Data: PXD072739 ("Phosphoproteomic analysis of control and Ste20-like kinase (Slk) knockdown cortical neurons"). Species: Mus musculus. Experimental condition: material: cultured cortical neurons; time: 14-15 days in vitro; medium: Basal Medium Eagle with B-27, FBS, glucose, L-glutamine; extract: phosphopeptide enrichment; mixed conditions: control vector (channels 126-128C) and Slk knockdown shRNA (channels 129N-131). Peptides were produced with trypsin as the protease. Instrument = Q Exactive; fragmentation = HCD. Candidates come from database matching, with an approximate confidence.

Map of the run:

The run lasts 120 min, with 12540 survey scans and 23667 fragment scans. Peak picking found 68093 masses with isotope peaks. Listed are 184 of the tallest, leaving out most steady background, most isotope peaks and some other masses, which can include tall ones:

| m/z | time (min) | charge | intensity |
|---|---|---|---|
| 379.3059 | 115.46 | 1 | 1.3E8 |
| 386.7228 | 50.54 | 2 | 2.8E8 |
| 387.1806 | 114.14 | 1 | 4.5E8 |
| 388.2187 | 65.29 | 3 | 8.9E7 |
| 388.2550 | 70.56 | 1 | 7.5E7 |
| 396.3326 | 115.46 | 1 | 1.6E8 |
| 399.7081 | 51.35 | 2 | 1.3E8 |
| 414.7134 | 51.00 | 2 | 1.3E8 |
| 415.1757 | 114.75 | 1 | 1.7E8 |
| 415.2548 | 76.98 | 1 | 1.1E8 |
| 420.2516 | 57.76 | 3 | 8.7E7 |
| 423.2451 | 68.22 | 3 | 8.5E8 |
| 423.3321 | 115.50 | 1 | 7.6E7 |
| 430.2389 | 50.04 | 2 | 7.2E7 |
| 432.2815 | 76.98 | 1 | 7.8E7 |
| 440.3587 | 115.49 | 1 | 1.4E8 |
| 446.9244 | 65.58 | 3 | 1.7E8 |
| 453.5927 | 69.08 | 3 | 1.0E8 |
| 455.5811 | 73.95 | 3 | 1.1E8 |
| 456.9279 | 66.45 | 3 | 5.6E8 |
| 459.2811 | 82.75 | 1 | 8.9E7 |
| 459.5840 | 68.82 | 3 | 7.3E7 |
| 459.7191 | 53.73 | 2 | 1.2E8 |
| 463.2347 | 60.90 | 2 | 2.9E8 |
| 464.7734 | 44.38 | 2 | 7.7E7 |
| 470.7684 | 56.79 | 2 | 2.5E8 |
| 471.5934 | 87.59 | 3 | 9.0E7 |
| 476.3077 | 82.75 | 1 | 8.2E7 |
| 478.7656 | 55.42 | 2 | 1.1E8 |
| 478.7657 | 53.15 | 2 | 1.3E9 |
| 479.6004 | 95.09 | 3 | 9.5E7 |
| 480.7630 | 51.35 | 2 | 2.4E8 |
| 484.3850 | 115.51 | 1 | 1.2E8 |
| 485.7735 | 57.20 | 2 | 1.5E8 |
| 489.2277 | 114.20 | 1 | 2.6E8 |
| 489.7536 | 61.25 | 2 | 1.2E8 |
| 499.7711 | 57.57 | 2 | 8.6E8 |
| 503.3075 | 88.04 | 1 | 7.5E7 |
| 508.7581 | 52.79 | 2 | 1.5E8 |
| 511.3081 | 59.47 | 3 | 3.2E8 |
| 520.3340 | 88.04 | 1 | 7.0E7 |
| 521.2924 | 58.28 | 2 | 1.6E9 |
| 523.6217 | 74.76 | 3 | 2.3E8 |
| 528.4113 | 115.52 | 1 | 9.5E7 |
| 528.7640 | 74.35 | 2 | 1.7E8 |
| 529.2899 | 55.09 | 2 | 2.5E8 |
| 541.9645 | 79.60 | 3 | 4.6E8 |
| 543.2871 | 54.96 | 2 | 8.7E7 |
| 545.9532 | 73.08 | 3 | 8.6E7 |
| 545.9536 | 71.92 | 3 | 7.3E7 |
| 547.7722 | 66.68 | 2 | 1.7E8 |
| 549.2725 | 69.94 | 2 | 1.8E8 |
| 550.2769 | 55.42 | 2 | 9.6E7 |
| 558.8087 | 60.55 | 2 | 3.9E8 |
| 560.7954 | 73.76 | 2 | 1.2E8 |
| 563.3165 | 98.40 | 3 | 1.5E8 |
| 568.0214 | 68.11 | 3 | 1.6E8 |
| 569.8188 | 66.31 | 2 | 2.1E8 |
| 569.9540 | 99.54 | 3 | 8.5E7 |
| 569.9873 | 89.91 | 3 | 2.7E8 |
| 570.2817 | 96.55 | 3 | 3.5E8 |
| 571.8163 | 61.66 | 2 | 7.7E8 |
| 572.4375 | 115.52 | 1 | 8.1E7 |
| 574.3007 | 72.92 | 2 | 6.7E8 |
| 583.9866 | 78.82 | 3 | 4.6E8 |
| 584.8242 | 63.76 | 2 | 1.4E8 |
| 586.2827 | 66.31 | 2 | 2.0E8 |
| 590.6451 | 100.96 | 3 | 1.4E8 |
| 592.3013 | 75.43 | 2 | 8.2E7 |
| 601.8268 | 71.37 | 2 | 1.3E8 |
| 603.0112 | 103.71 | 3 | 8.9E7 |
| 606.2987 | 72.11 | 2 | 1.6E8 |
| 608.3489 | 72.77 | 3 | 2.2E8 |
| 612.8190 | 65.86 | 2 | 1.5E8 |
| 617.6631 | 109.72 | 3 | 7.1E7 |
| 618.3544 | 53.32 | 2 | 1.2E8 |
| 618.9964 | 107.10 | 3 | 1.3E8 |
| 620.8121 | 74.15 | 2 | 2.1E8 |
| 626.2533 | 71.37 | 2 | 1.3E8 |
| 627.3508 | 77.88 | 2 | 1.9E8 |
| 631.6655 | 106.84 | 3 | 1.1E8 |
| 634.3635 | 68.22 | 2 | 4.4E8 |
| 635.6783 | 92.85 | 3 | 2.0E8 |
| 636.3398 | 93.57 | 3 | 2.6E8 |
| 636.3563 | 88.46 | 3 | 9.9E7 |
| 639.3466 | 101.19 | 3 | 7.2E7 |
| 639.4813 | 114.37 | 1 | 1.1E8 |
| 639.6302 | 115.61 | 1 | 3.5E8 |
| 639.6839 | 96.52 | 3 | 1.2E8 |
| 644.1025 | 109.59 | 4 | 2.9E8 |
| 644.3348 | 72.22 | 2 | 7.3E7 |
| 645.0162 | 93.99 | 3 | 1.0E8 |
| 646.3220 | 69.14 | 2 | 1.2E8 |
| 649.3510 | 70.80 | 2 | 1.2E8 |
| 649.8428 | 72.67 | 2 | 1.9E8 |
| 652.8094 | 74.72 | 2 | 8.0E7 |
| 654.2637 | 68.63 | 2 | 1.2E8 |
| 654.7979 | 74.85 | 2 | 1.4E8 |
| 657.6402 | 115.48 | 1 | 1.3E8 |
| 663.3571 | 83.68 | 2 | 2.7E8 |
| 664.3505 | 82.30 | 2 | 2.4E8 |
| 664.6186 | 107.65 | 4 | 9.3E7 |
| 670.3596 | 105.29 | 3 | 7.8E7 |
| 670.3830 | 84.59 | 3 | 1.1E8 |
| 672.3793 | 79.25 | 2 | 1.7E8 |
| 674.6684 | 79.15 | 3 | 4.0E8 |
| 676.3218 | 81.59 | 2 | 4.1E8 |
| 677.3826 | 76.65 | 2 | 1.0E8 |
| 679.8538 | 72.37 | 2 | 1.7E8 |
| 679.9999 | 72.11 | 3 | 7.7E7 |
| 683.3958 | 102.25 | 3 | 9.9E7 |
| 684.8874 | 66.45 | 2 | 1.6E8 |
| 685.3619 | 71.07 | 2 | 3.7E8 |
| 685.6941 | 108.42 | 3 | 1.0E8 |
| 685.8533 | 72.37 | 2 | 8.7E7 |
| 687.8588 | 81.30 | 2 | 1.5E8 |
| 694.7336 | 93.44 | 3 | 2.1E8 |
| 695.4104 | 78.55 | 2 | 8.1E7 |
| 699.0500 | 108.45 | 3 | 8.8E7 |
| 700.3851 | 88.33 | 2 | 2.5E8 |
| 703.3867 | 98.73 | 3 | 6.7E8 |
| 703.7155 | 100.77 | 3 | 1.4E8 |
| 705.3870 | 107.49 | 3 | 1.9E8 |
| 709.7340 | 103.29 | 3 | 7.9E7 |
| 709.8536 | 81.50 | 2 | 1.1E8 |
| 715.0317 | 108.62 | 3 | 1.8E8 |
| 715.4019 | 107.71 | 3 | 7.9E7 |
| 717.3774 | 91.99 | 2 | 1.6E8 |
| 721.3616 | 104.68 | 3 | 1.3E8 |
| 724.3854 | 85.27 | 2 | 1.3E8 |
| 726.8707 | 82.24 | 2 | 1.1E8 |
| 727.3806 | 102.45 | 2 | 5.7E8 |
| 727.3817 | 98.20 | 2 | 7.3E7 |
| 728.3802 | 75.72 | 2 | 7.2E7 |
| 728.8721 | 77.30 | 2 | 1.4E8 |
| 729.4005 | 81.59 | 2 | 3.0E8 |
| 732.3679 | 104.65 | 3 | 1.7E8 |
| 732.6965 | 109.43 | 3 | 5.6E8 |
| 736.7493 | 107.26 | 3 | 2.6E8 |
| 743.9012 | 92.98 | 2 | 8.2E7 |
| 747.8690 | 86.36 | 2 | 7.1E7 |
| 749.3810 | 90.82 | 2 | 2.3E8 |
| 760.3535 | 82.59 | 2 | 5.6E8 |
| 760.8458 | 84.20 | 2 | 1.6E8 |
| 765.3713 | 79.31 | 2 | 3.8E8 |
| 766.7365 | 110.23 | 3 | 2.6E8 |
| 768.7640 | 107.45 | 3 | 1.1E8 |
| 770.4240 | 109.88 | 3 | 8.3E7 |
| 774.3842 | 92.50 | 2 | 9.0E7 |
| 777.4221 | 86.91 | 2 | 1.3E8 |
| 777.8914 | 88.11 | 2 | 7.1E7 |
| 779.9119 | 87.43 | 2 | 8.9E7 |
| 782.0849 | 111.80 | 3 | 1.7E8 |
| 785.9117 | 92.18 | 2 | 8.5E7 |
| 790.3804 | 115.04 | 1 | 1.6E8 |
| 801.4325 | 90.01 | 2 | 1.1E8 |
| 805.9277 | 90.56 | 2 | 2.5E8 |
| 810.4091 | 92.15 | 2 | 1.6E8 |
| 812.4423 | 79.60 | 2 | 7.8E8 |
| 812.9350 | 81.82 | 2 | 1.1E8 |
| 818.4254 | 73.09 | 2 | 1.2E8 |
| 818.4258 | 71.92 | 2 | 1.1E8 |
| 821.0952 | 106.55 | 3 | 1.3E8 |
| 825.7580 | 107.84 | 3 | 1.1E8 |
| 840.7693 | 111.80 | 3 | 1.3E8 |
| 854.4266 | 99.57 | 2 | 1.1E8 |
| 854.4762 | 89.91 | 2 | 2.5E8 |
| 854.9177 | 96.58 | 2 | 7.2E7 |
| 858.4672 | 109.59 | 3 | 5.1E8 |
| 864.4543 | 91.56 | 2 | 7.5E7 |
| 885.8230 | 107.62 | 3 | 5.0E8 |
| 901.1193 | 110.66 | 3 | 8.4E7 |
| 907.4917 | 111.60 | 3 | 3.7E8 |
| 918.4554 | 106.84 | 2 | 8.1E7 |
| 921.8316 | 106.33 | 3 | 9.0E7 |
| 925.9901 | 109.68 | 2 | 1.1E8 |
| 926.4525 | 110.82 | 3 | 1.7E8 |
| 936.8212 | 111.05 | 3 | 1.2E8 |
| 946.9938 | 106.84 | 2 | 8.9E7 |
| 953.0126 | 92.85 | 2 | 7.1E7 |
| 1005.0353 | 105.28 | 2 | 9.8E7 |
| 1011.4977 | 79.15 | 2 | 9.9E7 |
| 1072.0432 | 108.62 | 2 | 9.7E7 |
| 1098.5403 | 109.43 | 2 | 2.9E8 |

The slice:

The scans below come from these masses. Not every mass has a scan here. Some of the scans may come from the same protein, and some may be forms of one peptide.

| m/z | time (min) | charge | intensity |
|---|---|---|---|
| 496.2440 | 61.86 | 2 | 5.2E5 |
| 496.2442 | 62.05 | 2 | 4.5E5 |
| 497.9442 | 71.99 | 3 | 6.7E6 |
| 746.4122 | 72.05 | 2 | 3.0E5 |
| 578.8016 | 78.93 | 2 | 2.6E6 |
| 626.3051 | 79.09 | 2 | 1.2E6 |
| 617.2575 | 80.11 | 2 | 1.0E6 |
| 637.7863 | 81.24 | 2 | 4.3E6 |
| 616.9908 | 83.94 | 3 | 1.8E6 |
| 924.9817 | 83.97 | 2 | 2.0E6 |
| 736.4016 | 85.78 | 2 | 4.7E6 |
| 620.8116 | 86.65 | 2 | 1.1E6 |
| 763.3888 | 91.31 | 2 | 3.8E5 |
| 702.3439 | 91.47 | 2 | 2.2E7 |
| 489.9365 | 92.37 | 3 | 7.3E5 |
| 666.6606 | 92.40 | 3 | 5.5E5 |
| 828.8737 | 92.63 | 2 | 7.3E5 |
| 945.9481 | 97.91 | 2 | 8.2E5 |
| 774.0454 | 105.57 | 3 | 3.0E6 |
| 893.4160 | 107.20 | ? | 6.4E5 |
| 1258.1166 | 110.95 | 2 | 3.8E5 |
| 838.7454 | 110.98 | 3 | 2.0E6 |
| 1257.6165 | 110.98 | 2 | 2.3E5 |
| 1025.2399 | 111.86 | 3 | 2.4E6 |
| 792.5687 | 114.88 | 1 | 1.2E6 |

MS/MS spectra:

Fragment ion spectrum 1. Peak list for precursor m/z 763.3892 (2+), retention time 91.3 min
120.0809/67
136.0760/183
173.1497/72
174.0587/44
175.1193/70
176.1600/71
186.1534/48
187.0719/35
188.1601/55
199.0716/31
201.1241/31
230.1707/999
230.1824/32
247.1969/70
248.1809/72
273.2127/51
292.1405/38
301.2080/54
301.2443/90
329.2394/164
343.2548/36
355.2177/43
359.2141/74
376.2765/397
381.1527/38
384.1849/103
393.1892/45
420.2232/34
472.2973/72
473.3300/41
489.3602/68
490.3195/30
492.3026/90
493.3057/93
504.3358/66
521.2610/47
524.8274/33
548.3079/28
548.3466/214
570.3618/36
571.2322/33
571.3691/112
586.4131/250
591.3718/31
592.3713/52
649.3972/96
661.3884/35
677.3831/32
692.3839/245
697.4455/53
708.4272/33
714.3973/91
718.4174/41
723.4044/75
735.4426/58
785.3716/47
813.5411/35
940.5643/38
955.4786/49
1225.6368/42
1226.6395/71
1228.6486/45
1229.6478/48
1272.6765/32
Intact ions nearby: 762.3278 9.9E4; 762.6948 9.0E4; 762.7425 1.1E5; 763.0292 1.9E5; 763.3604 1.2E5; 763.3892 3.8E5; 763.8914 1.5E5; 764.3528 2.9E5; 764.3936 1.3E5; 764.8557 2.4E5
Candidates, best first:
1. [Acetyl]-MDTS[Phospho]RVQPIK[TMT6plex] (prob. 65%)
2. [Acetyl]-MDT[Phospho]SRVQPIK[TMT6plex] (prob. 35%)
Localization is not certain.
Protein: Small ribosomal subunit protein eS28 (Rps28, P62858)
Fragment matches under the best match: cleaved tag (230.1707), y1 (376.2765), y3 (586.4131), p-H3PO4²⁺ (714.3973), y2 (489.3602), y4-NH3 (697.4455), b1 (174.0587), y8-H3PO4²⁺ (570.3618), y5 (813.5411)

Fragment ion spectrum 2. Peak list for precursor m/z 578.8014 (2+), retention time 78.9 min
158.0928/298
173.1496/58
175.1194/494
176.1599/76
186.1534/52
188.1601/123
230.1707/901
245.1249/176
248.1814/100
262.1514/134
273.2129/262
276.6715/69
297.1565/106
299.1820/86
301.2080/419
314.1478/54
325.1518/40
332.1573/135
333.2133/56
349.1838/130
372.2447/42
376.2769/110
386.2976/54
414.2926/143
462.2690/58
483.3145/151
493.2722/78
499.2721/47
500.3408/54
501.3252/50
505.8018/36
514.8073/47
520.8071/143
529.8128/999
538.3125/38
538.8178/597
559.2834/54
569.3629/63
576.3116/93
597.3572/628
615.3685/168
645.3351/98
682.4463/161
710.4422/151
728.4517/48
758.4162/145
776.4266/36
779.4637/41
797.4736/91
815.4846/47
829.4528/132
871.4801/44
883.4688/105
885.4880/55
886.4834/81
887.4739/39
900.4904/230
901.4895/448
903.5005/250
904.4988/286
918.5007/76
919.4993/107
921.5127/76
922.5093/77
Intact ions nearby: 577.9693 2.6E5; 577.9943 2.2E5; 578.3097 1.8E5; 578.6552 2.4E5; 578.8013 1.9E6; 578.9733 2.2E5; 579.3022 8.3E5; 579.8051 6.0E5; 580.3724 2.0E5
Candidates, best first:
1. [TMT6plex]-ALS[Phospho]NLSSR (prob. 99%)
Protein: Phosphatidate cytidylyltransferase 2 (Cds2, Q99L43)
Fragment matches: p-H3PO4²⁺ (529.8128), cleaved tag (230.1707), b4-H3PO4 (597.3572), y1 (175.1194), b1 (301.2080), y1-NH3 (158.0928), a1 (273.2129), y2-NH3 (245.1249), b3-H3PO4 (483.3145), b5-H3PO4 (710.4422), y7-H3PO4 (758.4162), b2 (414.2926), y3-NH3 (332.1573), y2 (262.1514), y3 (349.1838), y6-H3PO4 (645.3351), y5 (576.3116), b6-H3PO4 (797.4736), y4 (462.2690), a2 (386.2976), y5-NH3 (559.2834)

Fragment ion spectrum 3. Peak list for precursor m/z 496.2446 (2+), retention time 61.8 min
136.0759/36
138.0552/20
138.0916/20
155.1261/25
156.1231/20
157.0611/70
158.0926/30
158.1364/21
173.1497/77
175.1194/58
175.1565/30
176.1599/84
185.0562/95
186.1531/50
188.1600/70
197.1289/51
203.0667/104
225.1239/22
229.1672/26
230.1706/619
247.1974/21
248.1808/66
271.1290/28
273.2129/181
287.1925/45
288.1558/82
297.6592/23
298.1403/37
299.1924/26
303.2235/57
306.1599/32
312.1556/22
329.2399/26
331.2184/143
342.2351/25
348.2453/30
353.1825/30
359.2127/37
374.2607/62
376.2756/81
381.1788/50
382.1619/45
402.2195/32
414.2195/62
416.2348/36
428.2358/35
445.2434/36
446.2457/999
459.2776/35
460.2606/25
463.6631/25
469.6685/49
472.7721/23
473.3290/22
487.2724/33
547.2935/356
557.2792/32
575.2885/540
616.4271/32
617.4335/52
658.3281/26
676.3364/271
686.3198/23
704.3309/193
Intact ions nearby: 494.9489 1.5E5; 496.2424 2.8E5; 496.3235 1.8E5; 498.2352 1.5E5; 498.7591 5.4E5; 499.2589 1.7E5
Candidates, best first:
1. [Acetyl]-SSVSEERR (prob. 40%)
Protein: C3H1-type domain-containing protein (Zc3h7a, Q3UBH9), if the peptide is right
Fragment matches: y5 (676.3364), y2 (331.2184), a3 (288.1558), y1 (175.1194), b3-H2O (298.1403), y1-NH3 (158.0926), y5-H2O (658.3281), y3 (460.2606)

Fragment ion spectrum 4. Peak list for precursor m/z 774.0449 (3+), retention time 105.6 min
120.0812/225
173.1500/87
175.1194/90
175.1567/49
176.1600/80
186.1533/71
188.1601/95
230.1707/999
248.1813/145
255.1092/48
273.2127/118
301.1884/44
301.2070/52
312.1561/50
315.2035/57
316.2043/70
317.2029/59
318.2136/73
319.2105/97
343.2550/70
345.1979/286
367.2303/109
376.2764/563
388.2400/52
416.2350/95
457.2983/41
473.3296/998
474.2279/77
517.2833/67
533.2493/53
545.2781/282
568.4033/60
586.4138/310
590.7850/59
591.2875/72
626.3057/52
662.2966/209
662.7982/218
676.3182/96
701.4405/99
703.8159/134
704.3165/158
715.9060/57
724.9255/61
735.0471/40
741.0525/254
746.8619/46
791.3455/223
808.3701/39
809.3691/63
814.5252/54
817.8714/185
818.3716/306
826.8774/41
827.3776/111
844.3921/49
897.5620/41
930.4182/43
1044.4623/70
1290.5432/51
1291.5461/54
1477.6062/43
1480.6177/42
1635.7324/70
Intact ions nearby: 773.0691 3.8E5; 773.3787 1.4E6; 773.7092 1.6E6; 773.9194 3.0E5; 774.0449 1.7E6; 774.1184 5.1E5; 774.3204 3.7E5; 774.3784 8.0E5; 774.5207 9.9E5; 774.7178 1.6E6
Candidates, best first:
1. [TMT6plex]-DAEMDRNFDT[Phospho]LDLPK[TMT6plex] at M+2 (prob. 99%)
Protein: Splicing regulator ARVCF (Arvcf, P98203)
Fragment matches: cleaved tag (230.1707), y2 (473.3296), y1 (376.2764), y3 (586.4138), b12-H3PO4²⁺ 13C (818.3716), b1 (345.1979), b3 (545.2781), imm F (120.0812), b5 (791.3455), b9²⁺ 13C (662.7982), b9²⁺ (662.2966), b12-H3PO4²⁺ (817.8714), b10-H3PO4²⁺ 13C (704.3165), b10-H3PO4²⁺ (703.8159), y4 (701.4405), b4 (676.3182), b2 (416.2350), b6²⁺ (474.2279), b7-NH3 (1044.4623), a3 (517.2833), y3-H2O (568.4033), a1 (317.2029), y5 (814.5252), int. DRNF (533.2493), a2 (388.2400), b6-NH3 (930.4182), y6-H3PO4 (897.5620)

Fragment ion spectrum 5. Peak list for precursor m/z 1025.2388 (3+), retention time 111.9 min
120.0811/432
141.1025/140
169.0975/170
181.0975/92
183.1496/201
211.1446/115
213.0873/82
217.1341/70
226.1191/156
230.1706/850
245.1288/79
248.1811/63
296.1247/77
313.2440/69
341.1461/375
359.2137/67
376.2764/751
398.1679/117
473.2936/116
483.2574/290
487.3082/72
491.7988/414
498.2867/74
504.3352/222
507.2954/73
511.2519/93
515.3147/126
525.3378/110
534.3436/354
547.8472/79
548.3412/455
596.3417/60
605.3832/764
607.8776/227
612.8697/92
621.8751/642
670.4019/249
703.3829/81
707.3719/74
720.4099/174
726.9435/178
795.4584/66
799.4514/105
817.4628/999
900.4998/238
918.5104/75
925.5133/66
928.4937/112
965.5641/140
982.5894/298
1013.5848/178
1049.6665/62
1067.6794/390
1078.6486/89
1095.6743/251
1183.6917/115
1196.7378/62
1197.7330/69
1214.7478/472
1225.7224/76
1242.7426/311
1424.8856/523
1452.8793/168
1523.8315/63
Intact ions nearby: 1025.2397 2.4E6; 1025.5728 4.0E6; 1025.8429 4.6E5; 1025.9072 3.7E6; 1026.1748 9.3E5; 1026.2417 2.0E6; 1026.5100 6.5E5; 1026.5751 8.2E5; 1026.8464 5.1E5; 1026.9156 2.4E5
Candidates, best first:
1. [TMT6plex]-ERPISLGIFPLPAGDGLLT[Phospho]PDTQK[TMT6plex] (prob. 90%)
Protein: C-Jun-amino-terminal kinase-interacting protein 4 (Spag9, Q58A65)
Fragment matches: y5 (817.4628), cleaved tag (230.1706), y3 (605.3832), y1 (376.2764), b9²⁺ (621.8751), a11 (1424.8856), a9 (1214.7478), b8²⁺ (548.3412), imm F (120.0811), b7²⁺ (491.7988), a8 (1067.6794), int. PAGD (341.1461), b9 (1242.7426), b7 (982.5894), b8 (1095.6743), b10²⁺ (670.4019), y6-H3PO4 (900.4998), y2 (504.3352), int. PI-CO (183.1496), b11²⁺ (726.9435), y7-H3PO4 (1013.5848), y4 (720.4099), int. PA (169.0975), b11 (1452.8793), int. PAG (226.1191), int. PA-CO (141.1025), b7-NH3 (965.5641), b2 (515.3147), int. PAGDG (398.1679), y9-H3PO4 (1183.6917), int. PI (211.1446), y5-H2O (799.4514), int. PAGDGL (511.2519), b9-H2O²⁺ (612.8697), b8-NH3 (1078.6486), int. PD (213.0873), y4-NH3 (703.3829), int. FP (245.1288), b9-NH3 (1225.7224), b2-NH3 (498.2867), y7-H3PO4²⁺ (507.2954), y2-NH3 (487.3082), int. FP-CO (217.1341), b1 (359.2137), b5-NH3 (795.4584), y13-H3PO4 (1523.8315)

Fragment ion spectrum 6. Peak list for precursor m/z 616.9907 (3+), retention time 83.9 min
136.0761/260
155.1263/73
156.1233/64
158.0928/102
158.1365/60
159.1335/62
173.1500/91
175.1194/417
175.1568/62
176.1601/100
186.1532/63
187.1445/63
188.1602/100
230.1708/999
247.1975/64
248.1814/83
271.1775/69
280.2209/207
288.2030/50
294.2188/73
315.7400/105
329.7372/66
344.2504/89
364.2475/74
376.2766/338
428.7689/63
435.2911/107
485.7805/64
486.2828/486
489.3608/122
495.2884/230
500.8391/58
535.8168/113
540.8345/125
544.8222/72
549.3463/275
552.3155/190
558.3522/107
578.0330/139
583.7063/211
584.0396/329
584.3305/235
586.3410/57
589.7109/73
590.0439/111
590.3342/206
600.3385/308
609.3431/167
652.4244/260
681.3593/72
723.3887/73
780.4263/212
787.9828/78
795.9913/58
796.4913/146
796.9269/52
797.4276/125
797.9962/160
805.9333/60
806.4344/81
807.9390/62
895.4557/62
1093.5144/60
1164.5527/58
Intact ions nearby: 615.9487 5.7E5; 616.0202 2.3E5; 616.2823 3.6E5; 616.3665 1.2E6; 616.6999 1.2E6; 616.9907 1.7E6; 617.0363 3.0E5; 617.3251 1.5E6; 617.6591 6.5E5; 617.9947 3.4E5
Candidates, best first:
1. [TMT6plex]-K[TMT6plex]AS[Phospho]EDVEYTLR (prob. 99%)
Protein: Proton myo-inositol cotransporter (Slc2a13, Q3UHK1)
Fragment matches: cleaved tag (230.1708), b5-H3PO4²⁺ (486.2828), y1 (175.1194), b7-H3PO4²⁺ (600.3385), imm Y (136.0761), p-H3PO4³⁺ (584.3305), y6 (780.4263), y4 (552.3155), b6-H3PO4²⁺ (535.8168), y1-NH3 (158.0928), b3-H3PO4²⁺ (364.2475), b1²⁺ (294.2188), y5 (681.3593), y2-NH3 (271.1775), b2²⁺ (329.7372), b4-H3PO4²⁺ (428.7689), y7 (895.4557), y9-H3PO4 (1093.5144), y10-H3PO4 (1164.5527), y2 (288.2030)

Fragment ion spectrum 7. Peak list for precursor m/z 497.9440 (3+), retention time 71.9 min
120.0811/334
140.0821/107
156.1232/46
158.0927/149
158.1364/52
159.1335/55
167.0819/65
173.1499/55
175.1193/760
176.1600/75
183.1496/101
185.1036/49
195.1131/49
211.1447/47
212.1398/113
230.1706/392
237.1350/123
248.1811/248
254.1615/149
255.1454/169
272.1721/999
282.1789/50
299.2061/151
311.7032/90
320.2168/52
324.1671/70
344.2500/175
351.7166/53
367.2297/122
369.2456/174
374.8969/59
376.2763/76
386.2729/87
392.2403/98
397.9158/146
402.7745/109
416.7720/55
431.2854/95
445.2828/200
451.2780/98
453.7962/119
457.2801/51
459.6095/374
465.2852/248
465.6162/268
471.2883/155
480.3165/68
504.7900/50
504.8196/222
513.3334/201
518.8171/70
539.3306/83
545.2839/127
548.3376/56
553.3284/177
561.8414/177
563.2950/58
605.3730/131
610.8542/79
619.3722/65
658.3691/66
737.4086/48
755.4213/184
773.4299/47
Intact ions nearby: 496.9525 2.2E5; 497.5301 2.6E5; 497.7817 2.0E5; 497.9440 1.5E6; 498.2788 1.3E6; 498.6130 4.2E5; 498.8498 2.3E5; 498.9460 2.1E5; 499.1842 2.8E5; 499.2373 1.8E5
Candidates, best first:
1. [TMT6plex]-RPRPLGFS[Phospho]PR (prob. 99%)
Protein: Probable G-protein coupled receptor 162 (Gpr162, Q3UN16)
Fragment matches: y2 (272.1721), y1 (175.1193), cleaved tag (230.1706), imm F (120.0811), p-H3PO4³⁺ 13C (465.6162), p-H3PO4³⁺ (465.2852), b6-NH3²⁺ (445.2828), y7-H3PO4 (755.4213), b8-H3PO4²⁺ (561.8414), y2-NH3 (255.1454), y2-H2O (254.1615), y1-NH3 (158.0927), y5-H3PO4 (545.2839), b6²⁺ (453.7962), int. PL-CO (183.1496), b3-NH3²⁺ (311.7032), b1 (386.2729), b7-NH3²⁺ (518.8171), y6-H3PO4 (658.3691), b5-NH3²⁺ (416.7720), b3²⁺ (320.2168), y9-H3PO4²⁺ (504.7900), int. PL (211.1447)

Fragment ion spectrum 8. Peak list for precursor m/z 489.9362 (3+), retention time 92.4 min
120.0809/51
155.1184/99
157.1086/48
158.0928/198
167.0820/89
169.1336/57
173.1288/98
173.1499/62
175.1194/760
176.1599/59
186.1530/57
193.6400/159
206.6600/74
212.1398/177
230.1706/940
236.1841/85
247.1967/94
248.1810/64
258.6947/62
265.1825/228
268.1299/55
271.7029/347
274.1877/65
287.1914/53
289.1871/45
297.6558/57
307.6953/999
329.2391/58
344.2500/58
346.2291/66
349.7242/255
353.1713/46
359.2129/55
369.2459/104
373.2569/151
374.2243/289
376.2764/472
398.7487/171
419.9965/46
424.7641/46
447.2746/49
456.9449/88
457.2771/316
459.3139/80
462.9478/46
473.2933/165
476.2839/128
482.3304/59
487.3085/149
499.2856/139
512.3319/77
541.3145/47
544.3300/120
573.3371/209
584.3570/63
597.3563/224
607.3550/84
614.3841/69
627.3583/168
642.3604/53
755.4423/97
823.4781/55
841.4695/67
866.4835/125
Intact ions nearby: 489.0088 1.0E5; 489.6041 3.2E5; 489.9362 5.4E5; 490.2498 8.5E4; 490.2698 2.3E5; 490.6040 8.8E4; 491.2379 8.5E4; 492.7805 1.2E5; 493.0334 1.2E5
Candidates, best first:
1. [TMT6plex]-GSLGS[Phospho]LDRVVR (prob. 99%)
Protein: Splicing regulator ARVCF (Arvcf, P98203)
Fragment matches: cleaved tag (230.1706), y1 (175.1194), p-H3PO4³⁺ (457.2771), b2 (374.2243), y4²⁺ (265.1825), y1-NH3 (158.0928), y5-NH3 (627.3583), y3 (373.2569), b3 (487.3085), b8-H3PO4²⁺ (499.2856), b4 (544.3300), a3 (459.3139), y4-NH3 (512.3319), b7-H3PO4 (841.4695), a2 (346.2291), y2 (274.1877), b1 (287.1914), y1-H2O (157.1086)

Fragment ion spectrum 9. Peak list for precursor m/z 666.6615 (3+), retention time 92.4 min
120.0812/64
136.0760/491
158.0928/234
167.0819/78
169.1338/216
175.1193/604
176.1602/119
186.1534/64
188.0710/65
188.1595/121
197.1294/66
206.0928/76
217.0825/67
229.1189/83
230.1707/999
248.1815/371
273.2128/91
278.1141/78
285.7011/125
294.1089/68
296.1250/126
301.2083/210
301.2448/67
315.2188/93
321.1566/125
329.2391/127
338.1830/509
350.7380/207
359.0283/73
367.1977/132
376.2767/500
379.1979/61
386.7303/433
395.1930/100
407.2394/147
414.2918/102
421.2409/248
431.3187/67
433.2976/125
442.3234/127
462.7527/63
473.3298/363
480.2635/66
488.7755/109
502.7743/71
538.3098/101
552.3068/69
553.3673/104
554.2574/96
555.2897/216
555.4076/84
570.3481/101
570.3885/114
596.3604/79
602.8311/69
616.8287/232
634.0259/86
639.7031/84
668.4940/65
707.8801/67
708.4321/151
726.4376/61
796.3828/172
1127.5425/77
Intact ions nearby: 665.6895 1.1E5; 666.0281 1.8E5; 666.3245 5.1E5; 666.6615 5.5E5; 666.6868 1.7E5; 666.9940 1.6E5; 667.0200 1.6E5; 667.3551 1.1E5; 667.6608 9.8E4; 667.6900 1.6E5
Candidates, best first:
1. [TMT6plex]-ALRSDS[Phospho]YVELSEYR at M+1 (prob. 85%)
Protein: Nuclear cap-binding protein subunit 2 (Ncbp2, Q9CQ49)
Fragment matches: cleaved tag (230.1707), y1 (175.1193), y2 (338.1830), imm Y (136.0760), b5²⁺ (386.7303), b6-H3PO4²⁺ (421.2409), y1-NH3 (158.0928), b9-H3PO4²⁺ (616.8287), b1 (301.2083), y6 (796.3828), b3²⁺ (285.7011), y2-NH3 (321.1566), b3 (570.3885), b3-NH3 (553.3673), b2 (414.2918), y4 (554.2574), a1 (273.2128), y9-H3PO4 (1127.5425), b7-H3PO4²⁺ (502.7743), b8-H3PO4²⁺ (552.3068)

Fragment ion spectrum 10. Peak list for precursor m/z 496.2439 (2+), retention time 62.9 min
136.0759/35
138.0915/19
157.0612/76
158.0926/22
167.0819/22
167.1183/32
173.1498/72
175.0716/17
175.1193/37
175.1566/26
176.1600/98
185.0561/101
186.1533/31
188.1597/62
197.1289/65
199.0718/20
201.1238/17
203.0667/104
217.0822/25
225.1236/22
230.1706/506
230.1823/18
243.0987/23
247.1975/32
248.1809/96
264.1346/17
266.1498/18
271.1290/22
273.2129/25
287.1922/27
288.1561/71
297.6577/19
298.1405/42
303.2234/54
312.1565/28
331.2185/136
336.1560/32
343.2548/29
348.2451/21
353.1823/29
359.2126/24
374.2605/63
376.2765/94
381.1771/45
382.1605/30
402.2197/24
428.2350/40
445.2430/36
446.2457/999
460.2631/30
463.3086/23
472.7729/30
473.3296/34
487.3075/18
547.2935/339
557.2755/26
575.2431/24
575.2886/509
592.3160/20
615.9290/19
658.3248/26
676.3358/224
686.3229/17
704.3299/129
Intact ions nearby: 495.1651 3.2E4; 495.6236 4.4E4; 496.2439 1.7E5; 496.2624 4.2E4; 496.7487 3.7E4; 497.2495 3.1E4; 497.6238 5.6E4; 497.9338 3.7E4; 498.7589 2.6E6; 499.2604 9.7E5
Candidates, best first:
1. [Acetyl]-SSVSEERR (prob. 60%)
Protein: C3H1-type domain-containing protein (Zc3h7a, Q3UBH9), if the peptide is right
Fragment matches: y5 (676.3358), y2 (331.2185), a3 (288.1561), b3-H2O (298.1405), y1 (175.1193), y3 (460.2631), y5-H2O (658.3248), b2 (217.0822), y1-NH3 (158.0926), b2-H2O (199.0718)

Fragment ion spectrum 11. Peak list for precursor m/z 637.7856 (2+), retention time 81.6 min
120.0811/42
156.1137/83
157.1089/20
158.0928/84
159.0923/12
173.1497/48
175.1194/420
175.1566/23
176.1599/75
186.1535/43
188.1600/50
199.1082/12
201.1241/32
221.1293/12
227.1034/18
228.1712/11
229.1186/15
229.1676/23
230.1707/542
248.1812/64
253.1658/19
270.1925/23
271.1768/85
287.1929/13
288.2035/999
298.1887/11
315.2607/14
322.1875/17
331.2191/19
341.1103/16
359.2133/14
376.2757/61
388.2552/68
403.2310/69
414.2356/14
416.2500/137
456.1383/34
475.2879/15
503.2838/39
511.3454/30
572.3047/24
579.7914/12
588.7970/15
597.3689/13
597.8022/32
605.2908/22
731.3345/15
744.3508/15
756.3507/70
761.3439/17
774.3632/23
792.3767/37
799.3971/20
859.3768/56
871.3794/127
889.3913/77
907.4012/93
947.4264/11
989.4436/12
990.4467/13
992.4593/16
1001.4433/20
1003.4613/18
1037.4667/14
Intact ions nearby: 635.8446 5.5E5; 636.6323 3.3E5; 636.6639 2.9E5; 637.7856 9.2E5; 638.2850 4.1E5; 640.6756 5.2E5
Candidates, best first:
1. [TMT6plex]-WSS[Phospho]SDDIR (prob. 95%)
Protein: Probable G-protein coupled receptor 162 (Gpr162, Q3UN16)
Fragment matches: y2 (288.2035), cleaved tag (230.1707), y1 (175.1194), b1 (416.2500), y2-NH3 (271.1768), y1-NH3 (158.0928), b6-H3PO4 (889.3913), y3 (403.2310), a1 (388.2552), b2 (503.2838), int. DI-CO (201.1241), b3-H3PO4 (572.3047), b5-H3PO4 (774.3632), y2-H2O (270.1925), y5 (605.2908), y1-H2O (157.1089), y7-H3PO4 (761.3439), int. DI (229.1186), a2 (475.2879), p-H3PO4²⁺ (588.7970), imm W (159.0923)

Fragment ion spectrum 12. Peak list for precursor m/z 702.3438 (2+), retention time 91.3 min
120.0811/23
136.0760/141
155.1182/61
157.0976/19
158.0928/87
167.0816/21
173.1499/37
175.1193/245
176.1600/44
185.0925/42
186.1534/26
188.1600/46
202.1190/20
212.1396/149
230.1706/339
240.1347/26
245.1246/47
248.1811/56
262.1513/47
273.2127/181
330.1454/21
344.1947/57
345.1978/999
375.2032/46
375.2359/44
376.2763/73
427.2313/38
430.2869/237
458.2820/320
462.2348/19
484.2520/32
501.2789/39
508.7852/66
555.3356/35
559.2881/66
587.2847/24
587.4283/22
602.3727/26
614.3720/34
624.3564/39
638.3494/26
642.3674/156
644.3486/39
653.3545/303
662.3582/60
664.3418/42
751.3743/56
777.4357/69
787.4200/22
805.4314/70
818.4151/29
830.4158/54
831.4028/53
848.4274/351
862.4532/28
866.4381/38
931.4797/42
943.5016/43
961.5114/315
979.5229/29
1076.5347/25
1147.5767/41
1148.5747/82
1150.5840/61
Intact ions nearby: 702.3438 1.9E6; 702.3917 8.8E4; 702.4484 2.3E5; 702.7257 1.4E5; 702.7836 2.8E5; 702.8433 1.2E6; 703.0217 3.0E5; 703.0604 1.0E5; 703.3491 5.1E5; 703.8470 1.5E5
Candidates, best first:
1. [TMT6plex]-DIPSYGS[Phospho]LSR (prob. 99%)
Protein: Splicing regulator ARVCF (Arvcf, P98203)
Fragment matches: b1 (345.1978), y8-H3PO4 (848.4274), cleaved tag (230.1706), b2 (458.2820), y9-H3PO4 (961.5114), p-H3PO4²⁺ (653.3545), y1 (175.1193), a2 (430.2869), b4 (642.3674), imm Y (136.0760), y1-NH3 (158.0928), b5 (805.4314), a5 (777.4357), y7-H3PO4 (751.3743), y2 (262.1513), y2-NH3 (245.1246), y3 (375.2359), int. PS (185.0925), y6-H3PO4 (664.3418), b7-H3PO4 (931.4797), y5-H3PO4 (501.2789), b4-H2O (624.3564), b3 (555.3356), a4 (614.3720), b6 (862.4532), b5-H2O (787.4200), int. PS-H2O (167.0816), int. PS-CO (157.0976)

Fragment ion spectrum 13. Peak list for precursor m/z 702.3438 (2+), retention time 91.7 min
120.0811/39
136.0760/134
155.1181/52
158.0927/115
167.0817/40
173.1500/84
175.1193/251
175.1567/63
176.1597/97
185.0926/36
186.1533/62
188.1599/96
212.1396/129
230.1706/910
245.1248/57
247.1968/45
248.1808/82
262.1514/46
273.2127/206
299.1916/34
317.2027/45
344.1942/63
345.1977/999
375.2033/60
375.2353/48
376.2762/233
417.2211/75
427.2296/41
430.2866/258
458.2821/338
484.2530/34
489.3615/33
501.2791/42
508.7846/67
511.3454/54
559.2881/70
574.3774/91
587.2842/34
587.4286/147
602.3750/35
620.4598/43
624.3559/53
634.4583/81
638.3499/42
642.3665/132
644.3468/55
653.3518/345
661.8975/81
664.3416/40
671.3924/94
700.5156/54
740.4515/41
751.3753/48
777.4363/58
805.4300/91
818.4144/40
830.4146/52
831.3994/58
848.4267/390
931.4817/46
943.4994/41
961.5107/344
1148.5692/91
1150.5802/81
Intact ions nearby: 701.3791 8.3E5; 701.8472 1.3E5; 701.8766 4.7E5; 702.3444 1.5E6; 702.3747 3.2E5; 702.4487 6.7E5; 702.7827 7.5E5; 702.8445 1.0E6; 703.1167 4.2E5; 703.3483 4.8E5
Same precursor as scan 12 and at about the same time. The peaks in common include that scan's b1, b2, b4, b5, y1, y2 and y3.
Candidates, best first:
1. [TMT6plex]-DIPSYGS[Phospho]LSR (prob. 99%)
Protein: Splicing regulator ARVCF (Arvcf, P98203)
Fragment matches: b1 (345.1977), cleaved tag (230.1706), y8-H3PO4 (848.4267), p-H3PO4²⁺ (653.3518), y9-H3PO4 (961.5107), b2 (458.2821), a2 (430.2866), y1 (175.1193), imm Y (136.0760), b4 (642.3665), y1-NH3 (158.0927), b5 (805.4300), a5 (777.4363), y2-NH3 (245.1248), b4-H2O (624.3559), y3 (375.2353), y7-H3PO4 (751.3753), y2 (262.1514), b7-H3PO4 (931.4817), a1 (317.2027), y5-H3PO4 (501.2791), int. PS-H2O (167.0817), y6-H3PO4 (664.3416), int. PS (185.0926)

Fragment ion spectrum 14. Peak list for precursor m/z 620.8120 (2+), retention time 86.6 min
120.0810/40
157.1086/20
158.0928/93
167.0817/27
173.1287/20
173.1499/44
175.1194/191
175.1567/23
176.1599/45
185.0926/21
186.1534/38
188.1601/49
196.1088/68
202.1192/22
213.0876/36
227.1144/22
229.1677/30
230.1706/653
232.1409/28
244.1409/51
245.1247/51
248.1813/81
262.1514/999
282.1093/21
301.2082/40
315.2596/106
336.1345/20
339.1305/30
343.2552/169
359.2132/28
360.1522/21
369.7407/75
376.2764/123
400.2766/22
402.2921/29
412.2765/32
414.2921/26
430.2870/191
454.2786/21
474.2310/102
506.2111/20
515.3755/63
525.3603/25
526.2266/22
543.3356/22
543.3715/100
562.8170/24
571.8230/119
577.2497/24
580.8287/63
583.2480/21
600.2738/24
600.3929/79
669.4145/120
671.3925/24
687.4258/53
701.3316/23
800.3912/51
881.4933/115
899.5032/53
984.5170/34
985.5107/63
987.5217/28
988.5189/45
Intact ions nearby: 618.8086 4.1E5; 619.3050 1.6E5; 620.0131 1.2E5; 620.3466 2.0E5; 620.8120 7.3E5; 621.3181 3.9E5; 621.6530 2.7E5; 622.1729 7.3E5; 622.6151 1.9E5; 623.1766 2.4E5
Candidates, best first:
1. [TMT6plex]-LSLGS[Phospho]PDSR (prob. 98%)
Protein: Probable G-protein coupled receptor 162 (Gpr162, Q3UN16)
Fragment matches: y2 (262.1514), cleaved tag (230.1706), b2 (430.2870), y1 (175.1194), b1 (343.2552), b5-H3PO4 (669.4145), p-H3PO4²⁺ (571.8230), b7-H3PO4 (881.4933), a1 (315.2596), y4 (474.2310), b3 (543.3715), y1-NH3 (158.0928), b4 (600.3929), a3 (515.3755), y2-H2O (244.1409), y2-NH3 (245.1247), y8-H3PO4 (800.3912), int. PD (213.0876), b2-H2O (412.2765), a2 (402.2921), b3-H2O (525.3603), y6-H3PO4 (600.2738), int. PD-CO (185.0926), y3-NH3 (360.1522), y1-H2O (157.1086)

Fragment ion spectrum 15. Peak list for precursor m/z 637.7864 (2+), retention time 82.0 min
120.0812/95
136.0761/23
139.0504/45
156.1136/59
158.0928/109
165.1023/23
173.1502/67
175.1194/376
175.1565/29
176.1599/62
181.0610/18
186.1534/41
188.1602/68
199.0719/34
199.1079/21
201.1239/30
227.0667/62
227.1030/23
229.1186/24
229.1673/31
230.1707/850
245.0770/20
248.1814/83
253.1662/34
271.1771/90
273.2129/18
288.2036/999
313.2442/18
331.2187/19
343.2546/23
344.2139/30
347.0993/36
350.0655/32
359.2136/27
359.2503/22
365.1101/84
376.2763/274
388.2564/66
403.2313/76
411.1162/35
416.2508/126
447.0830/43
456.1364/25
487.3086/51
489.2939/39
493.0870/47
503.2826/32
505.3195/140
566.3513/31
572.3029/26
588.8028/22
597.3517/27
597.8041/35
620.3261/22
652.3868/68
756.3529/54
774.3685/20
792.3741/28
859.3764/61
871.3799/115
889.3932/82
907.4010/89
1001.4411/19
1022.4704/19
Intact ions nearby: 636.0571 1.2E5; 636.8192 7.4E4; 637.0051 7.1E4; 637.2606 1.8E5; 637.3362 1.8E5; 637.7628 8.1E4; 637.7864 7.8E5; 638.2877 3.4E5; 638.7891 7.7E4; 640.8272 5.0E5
Same precursor as scan 11 and at about the same time. Shared peaks include that scan's b1, b2, y1, y2 and y3.
Candidates, best first:
1. [TMT6plex]-WSS[Phospho]SDDIR (prob. 75%)
2. [TMT6plex]-WSSS[Phospho]DDIR (prob. 25%)
Localization is not certain.
Protein: Probable G-protein coupled receptor 162 (Gpr162, Q3UN16)
Fragment matches under the best match: y2 (288.2036), cleaved tag (230.1707), y1 (175.1194), b1 (416.2508), y1-NH3 (158.0928), y2-NH3 (271.1771), b6-H3PO4 (889.3932), y3 (403.2313), a1 (388.2564), b2 (503.2826), b3-H3PO4 (572.3029), p-H3PO4²⁺ (588.8028), b5-H3PO4 (774.3685)

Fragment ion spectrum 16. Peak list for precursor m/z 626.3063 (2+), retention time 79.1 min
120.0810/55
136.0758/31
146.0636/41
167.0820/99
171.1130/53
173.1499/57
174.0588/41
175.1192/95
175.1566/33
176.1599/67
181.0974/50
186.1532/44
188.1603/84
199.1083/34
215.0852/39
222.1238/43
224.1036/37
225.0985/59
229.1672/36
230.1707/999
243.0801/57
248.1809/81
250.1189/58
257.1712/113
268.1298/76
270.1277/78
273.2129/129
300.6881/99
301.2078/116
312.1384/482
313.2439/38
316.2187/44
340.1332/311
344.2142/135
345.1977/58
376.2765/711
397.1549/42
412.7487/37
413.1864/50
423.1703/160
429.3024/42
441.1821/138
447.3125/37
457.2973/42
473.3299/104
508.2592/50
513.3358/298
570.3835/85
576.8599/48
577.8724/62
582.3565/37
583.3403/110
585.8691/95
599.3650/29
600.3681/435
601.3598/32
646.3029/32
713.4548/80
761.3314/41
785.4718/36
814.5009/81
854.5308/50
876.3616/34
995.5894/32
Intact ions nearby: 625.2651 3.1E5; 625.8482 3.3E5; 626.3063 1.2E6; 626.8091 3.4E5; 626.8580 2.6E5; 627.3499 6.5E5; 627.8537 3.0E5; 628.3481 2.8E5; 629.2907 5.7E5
Candidates, best first:
1. [Acetyl]-MS[Phospho]PTISHK[TMT6plex] (prob. 99%)
Protein: Acetyl-coenzyme A transporter 1 (Slc33a1, Q99J27)
Fragment matches: cleaved tag (230.1707), y1 (376.2765), y3 (600.3681), b3-H3PO4 (340.1332), y2 (513.3358), b4-H3PO4 (441.1821), y3-NH3 (583.3403), y5 (814.5009), y4 (713.4548), b2-H3PO4 (243.0801), a1 (146.0636), b1 (174.0588), y3-H2O (582.3565)

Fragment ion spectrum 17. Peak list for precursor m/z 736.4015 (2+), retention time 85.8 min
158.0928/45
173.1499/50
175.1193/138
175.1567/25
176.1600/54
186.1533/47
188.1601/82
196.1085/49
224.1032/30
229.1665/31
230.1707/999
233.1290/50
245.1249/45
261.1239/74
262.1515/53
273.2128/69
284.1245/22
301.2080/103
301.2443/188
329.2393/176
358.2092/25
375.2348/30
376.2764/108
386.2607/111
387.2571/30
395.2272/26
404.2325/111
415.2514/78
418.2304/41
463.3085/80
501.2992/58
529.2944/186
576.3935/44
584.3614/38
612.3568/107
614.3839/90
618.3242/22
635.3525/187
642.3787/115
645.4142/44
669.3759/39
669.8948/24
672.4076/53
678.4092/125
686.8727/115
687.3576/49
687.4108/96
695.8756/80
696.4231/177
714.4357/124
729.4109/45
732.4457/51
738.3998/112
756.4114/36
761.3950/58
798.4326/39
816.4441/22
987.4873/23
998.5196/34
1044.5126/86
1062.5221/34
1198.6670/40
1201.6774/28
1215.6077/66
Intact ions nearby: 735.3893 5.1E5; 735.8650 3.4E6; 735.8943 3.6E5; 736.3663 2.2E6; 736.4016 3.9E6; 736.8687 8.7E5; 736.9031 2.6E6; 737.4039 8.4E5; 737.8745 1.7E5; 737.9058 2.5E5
Candidates, best first:
1. [TMT6plex]-ANNLSS[Phospho]LSK[TMT6plex] (prob. 98%)
Protein: Vesicle-trafficking protein SEC22b (Sec22b, O08547)
Fragment matches: cleaved tag (230.1707), b3 (529.2944), b4 (642.3787), y1 (376.2764), b1 (301.2080), p-H3PO4²⁺ (687.4108), a4 (614.3839), y2 (463.3085), b2 (415.2514), a1 (273.2128), a3 (501.2992), y5-H3PO4 (732.4457), b5 (729.4109), y4-H3PO4 (645.4142), y3 (576.3935), b6-H3PO4 (798.4326), a2 (387.2571)

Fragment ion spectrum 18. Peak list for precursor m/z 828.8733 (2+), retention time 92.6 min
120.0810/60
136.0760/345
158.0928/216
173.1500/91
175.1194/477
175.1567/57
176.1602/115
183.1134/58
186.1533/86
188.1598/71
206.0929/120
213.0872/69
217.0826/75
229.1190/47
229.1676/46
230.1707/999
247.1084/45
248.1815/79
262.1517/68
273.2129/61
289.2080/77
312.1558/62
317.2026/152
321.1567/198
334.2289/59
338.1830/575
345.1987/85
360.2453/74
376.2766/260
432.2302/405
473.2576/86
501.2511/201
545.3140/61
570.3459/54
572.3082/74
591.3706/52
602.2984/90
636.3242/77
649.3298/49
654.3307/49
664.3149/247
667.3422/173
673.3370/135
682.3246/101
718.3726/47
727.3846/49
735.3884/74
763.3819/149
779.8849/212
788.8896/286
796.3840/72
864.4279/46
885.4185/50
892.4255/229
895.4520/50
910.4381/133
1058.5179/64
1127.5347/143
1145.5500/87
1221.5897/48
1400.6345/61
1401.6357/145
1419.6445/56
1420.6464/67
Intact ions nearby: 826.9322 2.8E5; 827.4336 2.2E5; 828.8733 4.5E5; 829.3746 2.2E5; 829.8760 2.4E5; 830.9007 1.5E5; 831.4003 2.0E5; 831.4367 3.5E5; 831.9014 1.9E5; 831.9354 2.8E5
Candidates, best first:
1. [TMT6plex]-SDS[Phospho]YVELSEYR (prob. 99%)
Protein: Nuclear cap-binding protein subunit 2 (Ncbp2, Q9CQ49)
Fragment matches: cleaved tag (230.1707), y2 (338.1830), y1 (175.1194), b2 (432.2302), imm Y (136.0760), b4-H3PO4 (664.3149), b6-H3PO4 (892.4255), y1-NH3 (158.0928), p-H3PO4²⁺ (779.8849), b3-H3PO4 (501.2511), y2-NH3 (321.1567), y5 (667.3422), b1 (317.2026), b5-H3PO4 (763.3819), y9-H3PO4 (1127.5347), a1 (289.2080), int. SE (217.0826), y6 (796.3840), y8 (1058.5179), y7 (895.4520), y5-H2O (649.3298), b9-H3PO4 (1221.5897), int. VE (229.1190)

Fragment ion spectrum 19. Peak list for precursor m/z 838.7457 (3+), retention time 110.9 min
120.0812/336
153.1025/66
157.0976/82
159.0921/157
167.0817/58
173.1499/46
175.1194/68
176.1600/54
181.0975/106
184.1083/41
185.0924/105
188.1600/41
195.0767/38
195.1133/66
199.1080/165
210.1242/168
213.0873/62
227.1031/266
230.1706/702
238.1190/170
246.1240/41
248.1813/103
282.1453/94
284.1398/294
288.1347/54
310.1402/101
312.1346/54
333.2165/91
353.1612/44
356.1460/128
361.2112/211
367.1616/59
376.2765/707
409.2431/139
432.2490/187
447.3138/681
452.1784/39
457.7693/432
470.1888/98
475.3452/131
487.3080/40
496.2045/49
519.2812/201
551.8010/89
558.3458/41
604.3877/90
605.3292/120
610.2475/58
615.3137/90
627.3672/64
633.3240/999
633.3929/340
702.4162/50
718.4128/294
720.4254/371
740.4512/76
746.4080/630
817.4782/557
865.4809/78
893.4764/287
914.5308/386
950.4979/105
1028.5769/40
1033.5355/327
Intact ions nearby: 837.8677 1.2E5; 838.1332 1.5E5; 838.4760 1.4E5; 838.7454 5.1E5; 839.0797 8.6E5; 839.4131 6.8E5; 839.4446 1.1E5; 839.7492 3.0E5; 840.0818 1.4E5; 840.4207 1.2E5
Candidates, best first:
1. [TMT6plex]-MASNIFGT[Phospho]PEENPPSWAK[TMT6plex] (prob. 99%)
Protein: Jupiter microtubule associated homolog 1 (Jpt1, P97825)
Fragment matches: b4 (633.3240), y1 (376.2765), cleaved tag (230.1706), y2 (447.3138), b5 (746.4080), y5 (817.4782), y6²⁺ (457.7693), y6 (914.5308), y4 (720.4254), y3 (633.3929), imm F (120.0812), b8-H3PO4 (1033.5355), a5 (718.4128), b6 (893.4764), int. PE (227.1031), b1 (361.2112), b3 (519.2812), b2 (432.2490), int. PE-CO (199.1080), imm W (159.0921), y5²⁺ (409.2431), int. PEE (356.1460), a4 (605.3292), b7 (950.4979), int. PS (185.0924), int. PEEN (470.1888), int. PPS (282.1453), a1 (333.2165), b4-H2O (615.3137), int. PS-CO (157.0976), a6 (865.4809), int. PP (195.1133), int. PS-H2O (167.0817), y4-H2O (702.4162), y7 (1028.5769)

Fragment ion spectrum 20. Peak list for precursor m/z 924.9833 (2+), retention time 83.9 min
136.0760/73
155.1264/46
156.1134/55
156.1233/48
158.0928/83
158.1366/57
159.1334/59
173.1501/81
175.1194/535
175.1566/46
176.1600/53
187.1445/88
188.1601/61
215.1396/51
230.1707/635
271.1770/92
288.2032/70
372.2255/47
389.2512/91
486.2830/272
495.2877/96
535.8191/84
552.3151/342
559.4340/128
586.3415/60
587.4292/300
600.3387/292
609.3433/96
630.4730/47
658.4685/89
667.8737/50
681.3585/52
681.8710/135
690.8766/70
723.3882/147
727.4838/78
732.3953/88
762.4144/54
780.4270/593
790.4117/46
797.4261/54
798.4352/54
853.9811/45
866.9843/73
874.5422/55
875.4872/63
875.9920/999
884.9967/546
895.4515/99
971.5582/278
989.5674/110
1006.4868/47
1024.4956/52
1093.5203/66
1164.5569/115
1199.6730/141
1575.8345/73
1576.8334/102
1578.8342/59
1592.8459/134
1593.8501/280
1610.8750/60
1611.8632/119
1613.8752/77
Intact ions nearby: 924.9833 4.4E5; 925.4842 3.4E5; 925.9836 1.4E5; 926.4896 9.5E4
Same neutral mass as scan 6, in a different charge state and at about the same time. The peaks in common include that scan's y1, y2, y4, y5, y6 and y7.
Candidates, best first:
1. [TMT6plex]-K[TMT6plex]AS[Phospho]EDVEYTLR (prob. 99%)
Protein: Proton myo-inositol cotransporter (Slc2a13, Q3UHK1)
Fragment matches: p-H3PO4²⁺ (875.9920), cleaved tag (230.1707), y6 (780.4270), y1 (175.1194), y4 (552.3151), b1 (587.4292), b7-H3PO4²⁺ (600.3387), b5-H3PO4 (971.5582), b5-H3PO4²⁺ (486.2830), b7-H3PO4 (1199.6730), b8-H3PO4²⁺ (681.8710), a1 (559.4340), y10-H3PO4 (1164.5569), y7 (895.4515), y2-NH3 (271.1770), y3 (389.2512), b2 (658.4685), int. TL-CO (187.1445), b9-H3PO4²⁺ (732.3953), b6-H3PO4²⁺ (535.8191), y1-NH3 (158.0928), b3-H3PO4 (727.4838), imm Y (136.0760), y2 (288.2032), y9-H3PO4 (1093.5203), y6-H2O (762.4144), y8 (1024.4956), y5 (681.3585), int. TL (215.1396), y8-H2O (1006.4868), y3-NH3 (372.2255), a2 (630.4730)

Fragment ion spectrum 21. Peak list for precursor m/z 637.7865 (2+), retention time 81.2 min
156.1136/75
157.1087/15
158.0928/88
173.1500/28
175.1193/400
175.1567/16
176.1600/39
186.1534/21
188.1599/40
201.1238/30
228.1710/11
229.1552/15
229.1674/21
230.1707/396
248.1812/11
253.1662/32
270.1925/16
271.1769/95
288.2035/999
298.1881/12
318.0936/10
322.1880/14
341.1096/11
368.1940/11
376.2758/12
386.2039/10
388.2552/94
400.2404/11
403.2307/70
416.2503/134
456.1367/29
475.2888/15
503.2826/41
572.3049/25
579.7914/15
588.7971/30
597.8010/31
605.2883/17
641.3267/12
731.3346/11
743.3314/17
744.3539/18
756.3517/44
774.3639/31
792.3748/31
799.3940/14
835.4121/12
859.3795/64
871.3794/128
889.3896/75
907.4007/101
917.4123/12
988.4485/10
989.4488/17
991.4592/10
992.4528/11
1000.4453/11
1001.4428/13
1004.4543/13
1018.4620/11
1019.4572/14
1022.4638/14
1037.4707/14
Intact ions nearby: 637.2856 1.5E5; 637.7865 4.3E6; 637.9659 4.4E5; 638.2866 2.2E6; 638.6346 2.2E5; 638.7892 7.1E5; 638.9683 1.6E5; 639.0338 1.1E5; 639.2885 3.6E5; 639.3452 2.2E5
The same precursor as scan 11 and at about the same time. Shared peaks include that scan's b1, b2, y1, y2, y3 and y5.
Candidates, best first:
1. [TMT6plex]-WSS[Phospho]SDDIR (prob. 95%)
Protein: Probable G-protein coupled receptor 162 (Gpr162, Q3UN16)
Fragment matches: y2 (288.2035), y1 (175.1193), cleaved tag (230.1707), b1 (416.2503), y2-NH3 (271.1769), a1 (388.2552), y1-NH3 (158.0928), b6-H3PO4 (889.3896), y3 (403.2307), b2 (503.2826), b5-H3PO4 (774.3639), p-H3PO4²⁺ (588.7971), b3-H3PO4 (572.3049), y5 (605.2883), y2-H2O (270.1925), y1-H2O (157.1087), a2 (475.2888), int. SDD (318.0936), y3-NH3 (386.2039)

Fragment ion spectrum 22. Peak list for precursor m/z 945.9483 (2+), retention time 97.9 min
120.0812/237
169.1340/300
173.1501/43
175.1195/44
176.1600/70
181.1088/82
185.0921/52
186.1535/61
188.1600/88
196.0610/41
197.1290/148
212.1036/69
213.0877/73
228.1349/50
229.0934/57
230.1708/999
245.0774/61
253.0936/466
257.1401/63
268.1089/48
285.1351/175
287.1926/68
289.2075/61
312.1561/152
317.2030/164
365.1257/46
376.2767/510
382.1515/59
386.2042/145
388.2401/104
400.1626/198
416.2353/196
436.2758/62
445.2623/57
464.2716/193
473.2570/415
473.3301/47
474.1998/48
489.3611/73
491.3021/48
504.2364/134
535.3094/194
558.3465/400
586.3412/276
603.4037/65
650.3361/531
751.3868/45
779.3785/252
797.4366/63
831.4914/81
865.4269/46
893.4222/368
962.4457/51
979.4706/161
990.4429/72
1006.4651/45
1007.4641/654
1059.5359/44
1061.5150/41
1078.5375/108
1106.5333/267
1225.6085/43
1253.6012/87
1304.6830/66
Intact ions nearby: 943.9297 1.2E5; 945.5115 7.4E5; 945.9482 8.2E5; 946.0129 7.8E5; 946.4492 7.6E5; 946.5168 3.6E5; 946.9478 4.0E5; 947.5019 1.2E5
Candidates, best first: no reliable match

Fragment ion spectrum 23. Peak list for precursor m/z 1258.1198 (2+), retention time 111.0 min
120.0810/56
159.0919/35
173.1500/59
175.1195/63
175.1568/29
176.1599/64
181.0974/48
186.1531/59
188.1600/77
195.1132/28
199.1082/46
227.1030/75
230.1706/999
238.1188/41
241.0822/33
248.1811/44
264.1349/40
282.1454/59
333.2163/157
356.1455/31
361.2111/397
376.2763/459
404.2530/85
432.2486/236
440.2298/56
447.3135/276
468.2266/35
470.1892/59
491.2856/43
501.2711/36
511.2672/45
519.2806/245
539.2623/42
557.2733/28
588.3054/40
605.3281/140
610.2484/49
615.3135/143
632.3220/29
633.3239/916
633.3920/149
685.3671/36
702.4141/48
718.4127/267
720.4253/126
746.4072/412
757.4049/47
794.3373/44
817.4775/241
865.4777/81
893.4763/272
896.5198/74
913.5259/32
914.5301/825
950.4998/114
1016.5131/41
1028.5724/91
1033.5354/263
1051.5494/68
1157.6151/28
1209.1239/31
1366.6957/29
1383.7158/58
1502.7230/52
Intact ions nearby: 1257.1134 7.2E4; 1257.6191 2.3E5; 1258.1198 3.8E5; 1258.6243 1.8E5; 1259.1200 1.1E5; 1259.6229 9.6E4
Candidates, best first:
1. [TMT6plex]-MASNIFGT[Phospho]PEENPPSWAK[TMT6plex] at M+1 (prob. 99%)
Protein: Jupiter microtubule associated homolog 1 (Jpt1, P97825)
Fragment matches: cleaved tag (230.1706), b4 (633.3239), y6 (914.5301), y1 (376.2763), b5 (746.4072), b1 (361.2111), y2 (447.3135), b6 (893.4763), a5 (718.4127), b8-H3PO4 (1033.5354), b3 (519.2806), y5 (817.4775), b2 (432.2486), a1 (333.2163), y3 (633.3920), b4-H2O (615.3135), a4 (605.3281), y4 (720.4253), b7 (950.4998), y7 (1028.5724), a2 (404.2530), a6 (865.4777), int. PE (227.1030), y6-H2O (896.5198), int. PEEN (470.1892), int. PPS (282.1454), y10 (1383.7158), imm F (120.0810), b12-H3PO4 (1502.7230), y4-H2O (702.4141), int. PE-CO (199.1082), a3 (491.2856), int. PPSWA (539.2623), int. PPS-H2O (264.1349), b3-H2O (501.2711), imm W (159.0919), int. PPSW (468.2266), int. PEE (356.1455), y10-NH3 (1366.6957), y8 (1157.6151), int. PP (195.1132)

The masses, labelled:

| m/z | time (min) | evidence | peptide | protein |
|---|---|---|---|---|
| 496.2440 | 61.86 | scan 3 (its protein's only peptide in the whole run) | [Acetyl]-SSVSEERR (only a guess) | Zc3h7a, if the peptide is right (rests on one peptide) |
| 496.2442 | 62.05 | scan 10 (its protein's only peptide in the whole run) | [Acetyl]-SSVSEERR (uncertain) | Zc3h7a, if the peptide is right (rests on one peptide) |
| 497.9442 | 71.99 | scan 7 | [TMT6plex]-RPRPLGFS[Phospho]PR | Gpr162 |
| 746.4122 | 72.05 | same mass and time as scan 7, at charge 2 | [TMT6plex]-RPRPLGFS[Phospho]PR | Gpr162 |
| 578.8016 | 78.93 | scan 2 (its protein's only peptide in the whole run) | [TMT6plex]-ALS[Phospho]NLSSR | Cds2 (rests on one peptide) |
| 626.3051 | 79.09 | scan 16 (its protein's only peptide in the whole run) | [Acetyl]-MS[Phospho]PTISHK[TMT6plex] | Slc33a1 (rests on one peptide) |
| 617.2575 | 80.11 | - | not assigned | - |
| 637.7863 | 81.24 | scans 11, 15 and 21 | [TMT6plex]-WSS[Phospho]SDDIR | Gpr162 |
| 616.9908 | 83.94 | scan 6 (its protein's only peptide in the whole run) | [TMT6plex]-K[TMT6plex]AS[Phospho]EDVEYTLR | Slc2a13 (rests on one peptide) |
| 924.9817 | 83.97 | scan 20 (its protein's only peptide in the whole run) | [TMT6plex]-K[TMT6plex]AS[Phospho]EDVEYTLR | Slc2a13 (rests on one peptide) |
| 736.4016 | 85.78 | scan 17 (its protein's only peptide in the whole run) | [TMT6plex]-ANNLSS[Phospho]LSK[TMT6plex] | Sec22b (rests on one peptide) |
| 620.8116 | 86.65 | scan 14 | [TMT6plex]-LSLGS[Phospho]PDSR | Gpr162 |
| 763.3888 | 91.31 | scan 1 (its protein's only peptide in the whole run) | [Acetyl]-MDTS[Phospho]RVQPIK[TMT6plex] (site uncertain) | Rps28 (rests on one peptide) |
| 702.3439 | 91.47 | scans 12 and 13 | [TMT6plex]-DIPSYGS[Phospho]LSR | Arvcf |
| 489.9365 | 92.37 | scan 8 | [TMT6plex]-GSLGS[Phospho]LDRVVR | Arvcf |
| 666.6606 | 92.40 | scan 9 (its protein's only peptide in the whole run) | [TMT6plex]-ALRSDS[Phospho]YVELSEYR at M+1 | Ncbp2 (rests on one peptide) |
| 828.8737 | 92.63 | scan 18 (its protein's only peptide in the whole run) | [TMT6plex]-SDS[Phospho]YVELSEYR | Ncbp2 (rests on one peptide) |
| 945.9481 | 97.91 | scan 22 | not assigned | - |
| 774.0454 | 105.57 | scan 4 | [TMT6plex]-DAEMDRNFDT[Phospho]LDLPK[TMT6plex] at M+2 | Arvcf |
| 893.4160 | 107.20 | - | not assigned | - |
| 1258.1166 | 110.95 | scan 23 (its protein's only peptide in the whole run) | [TMT6plex]-MASNIFGT[Phospho]PEENPPSWAK[TMT6plex] at M+1 | Jpt1 (rests on one peptide) |
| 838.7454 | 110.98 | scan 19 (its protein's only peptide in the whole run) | [TMT6plex]-MASNIFGT[Phospho]PEENPPSWAK[TMT6plex] | Jpt1 (rests on one peptide) |
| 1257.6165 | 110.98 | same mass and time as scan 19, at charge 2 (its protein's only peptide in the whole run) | [TMT6plex]-MASNIFGT[Phospho]PEENPPSWAK[TMT6plex] | Jpt1 (rests on one peptide) |
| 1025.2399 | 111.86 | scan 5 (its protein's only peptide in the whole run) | [TMT6plex]-ERPISLGIFPLPAGDGLLT[Phospho]PDTQK[TMT6plex] | Spag9 (rests on one peptide) |
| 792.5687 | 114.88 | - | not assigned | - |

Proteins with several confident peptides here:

- Scans 4, 8, 12 and 13: 3 peptides of Splicing regulator ARVCF (Arvcf, P98203). These scans cover residues 199-208, 333-343 and 634-648 of its 962 residues.
- Scans 7, 11, 14, 15 and 21: 3 peptides of Probable G-protein coupled receptor 162 (Gpr162, Q3UN16). These scans cover residues 433-440, 527-536 and 538-546 of its 588 residues.
- Scans 9 and 18: 2 peptides of Nuclear cap-binding protein subunit 2 (Ncbp2, Q9CQ49). These scans cover residues 8-21 of its 156 residues.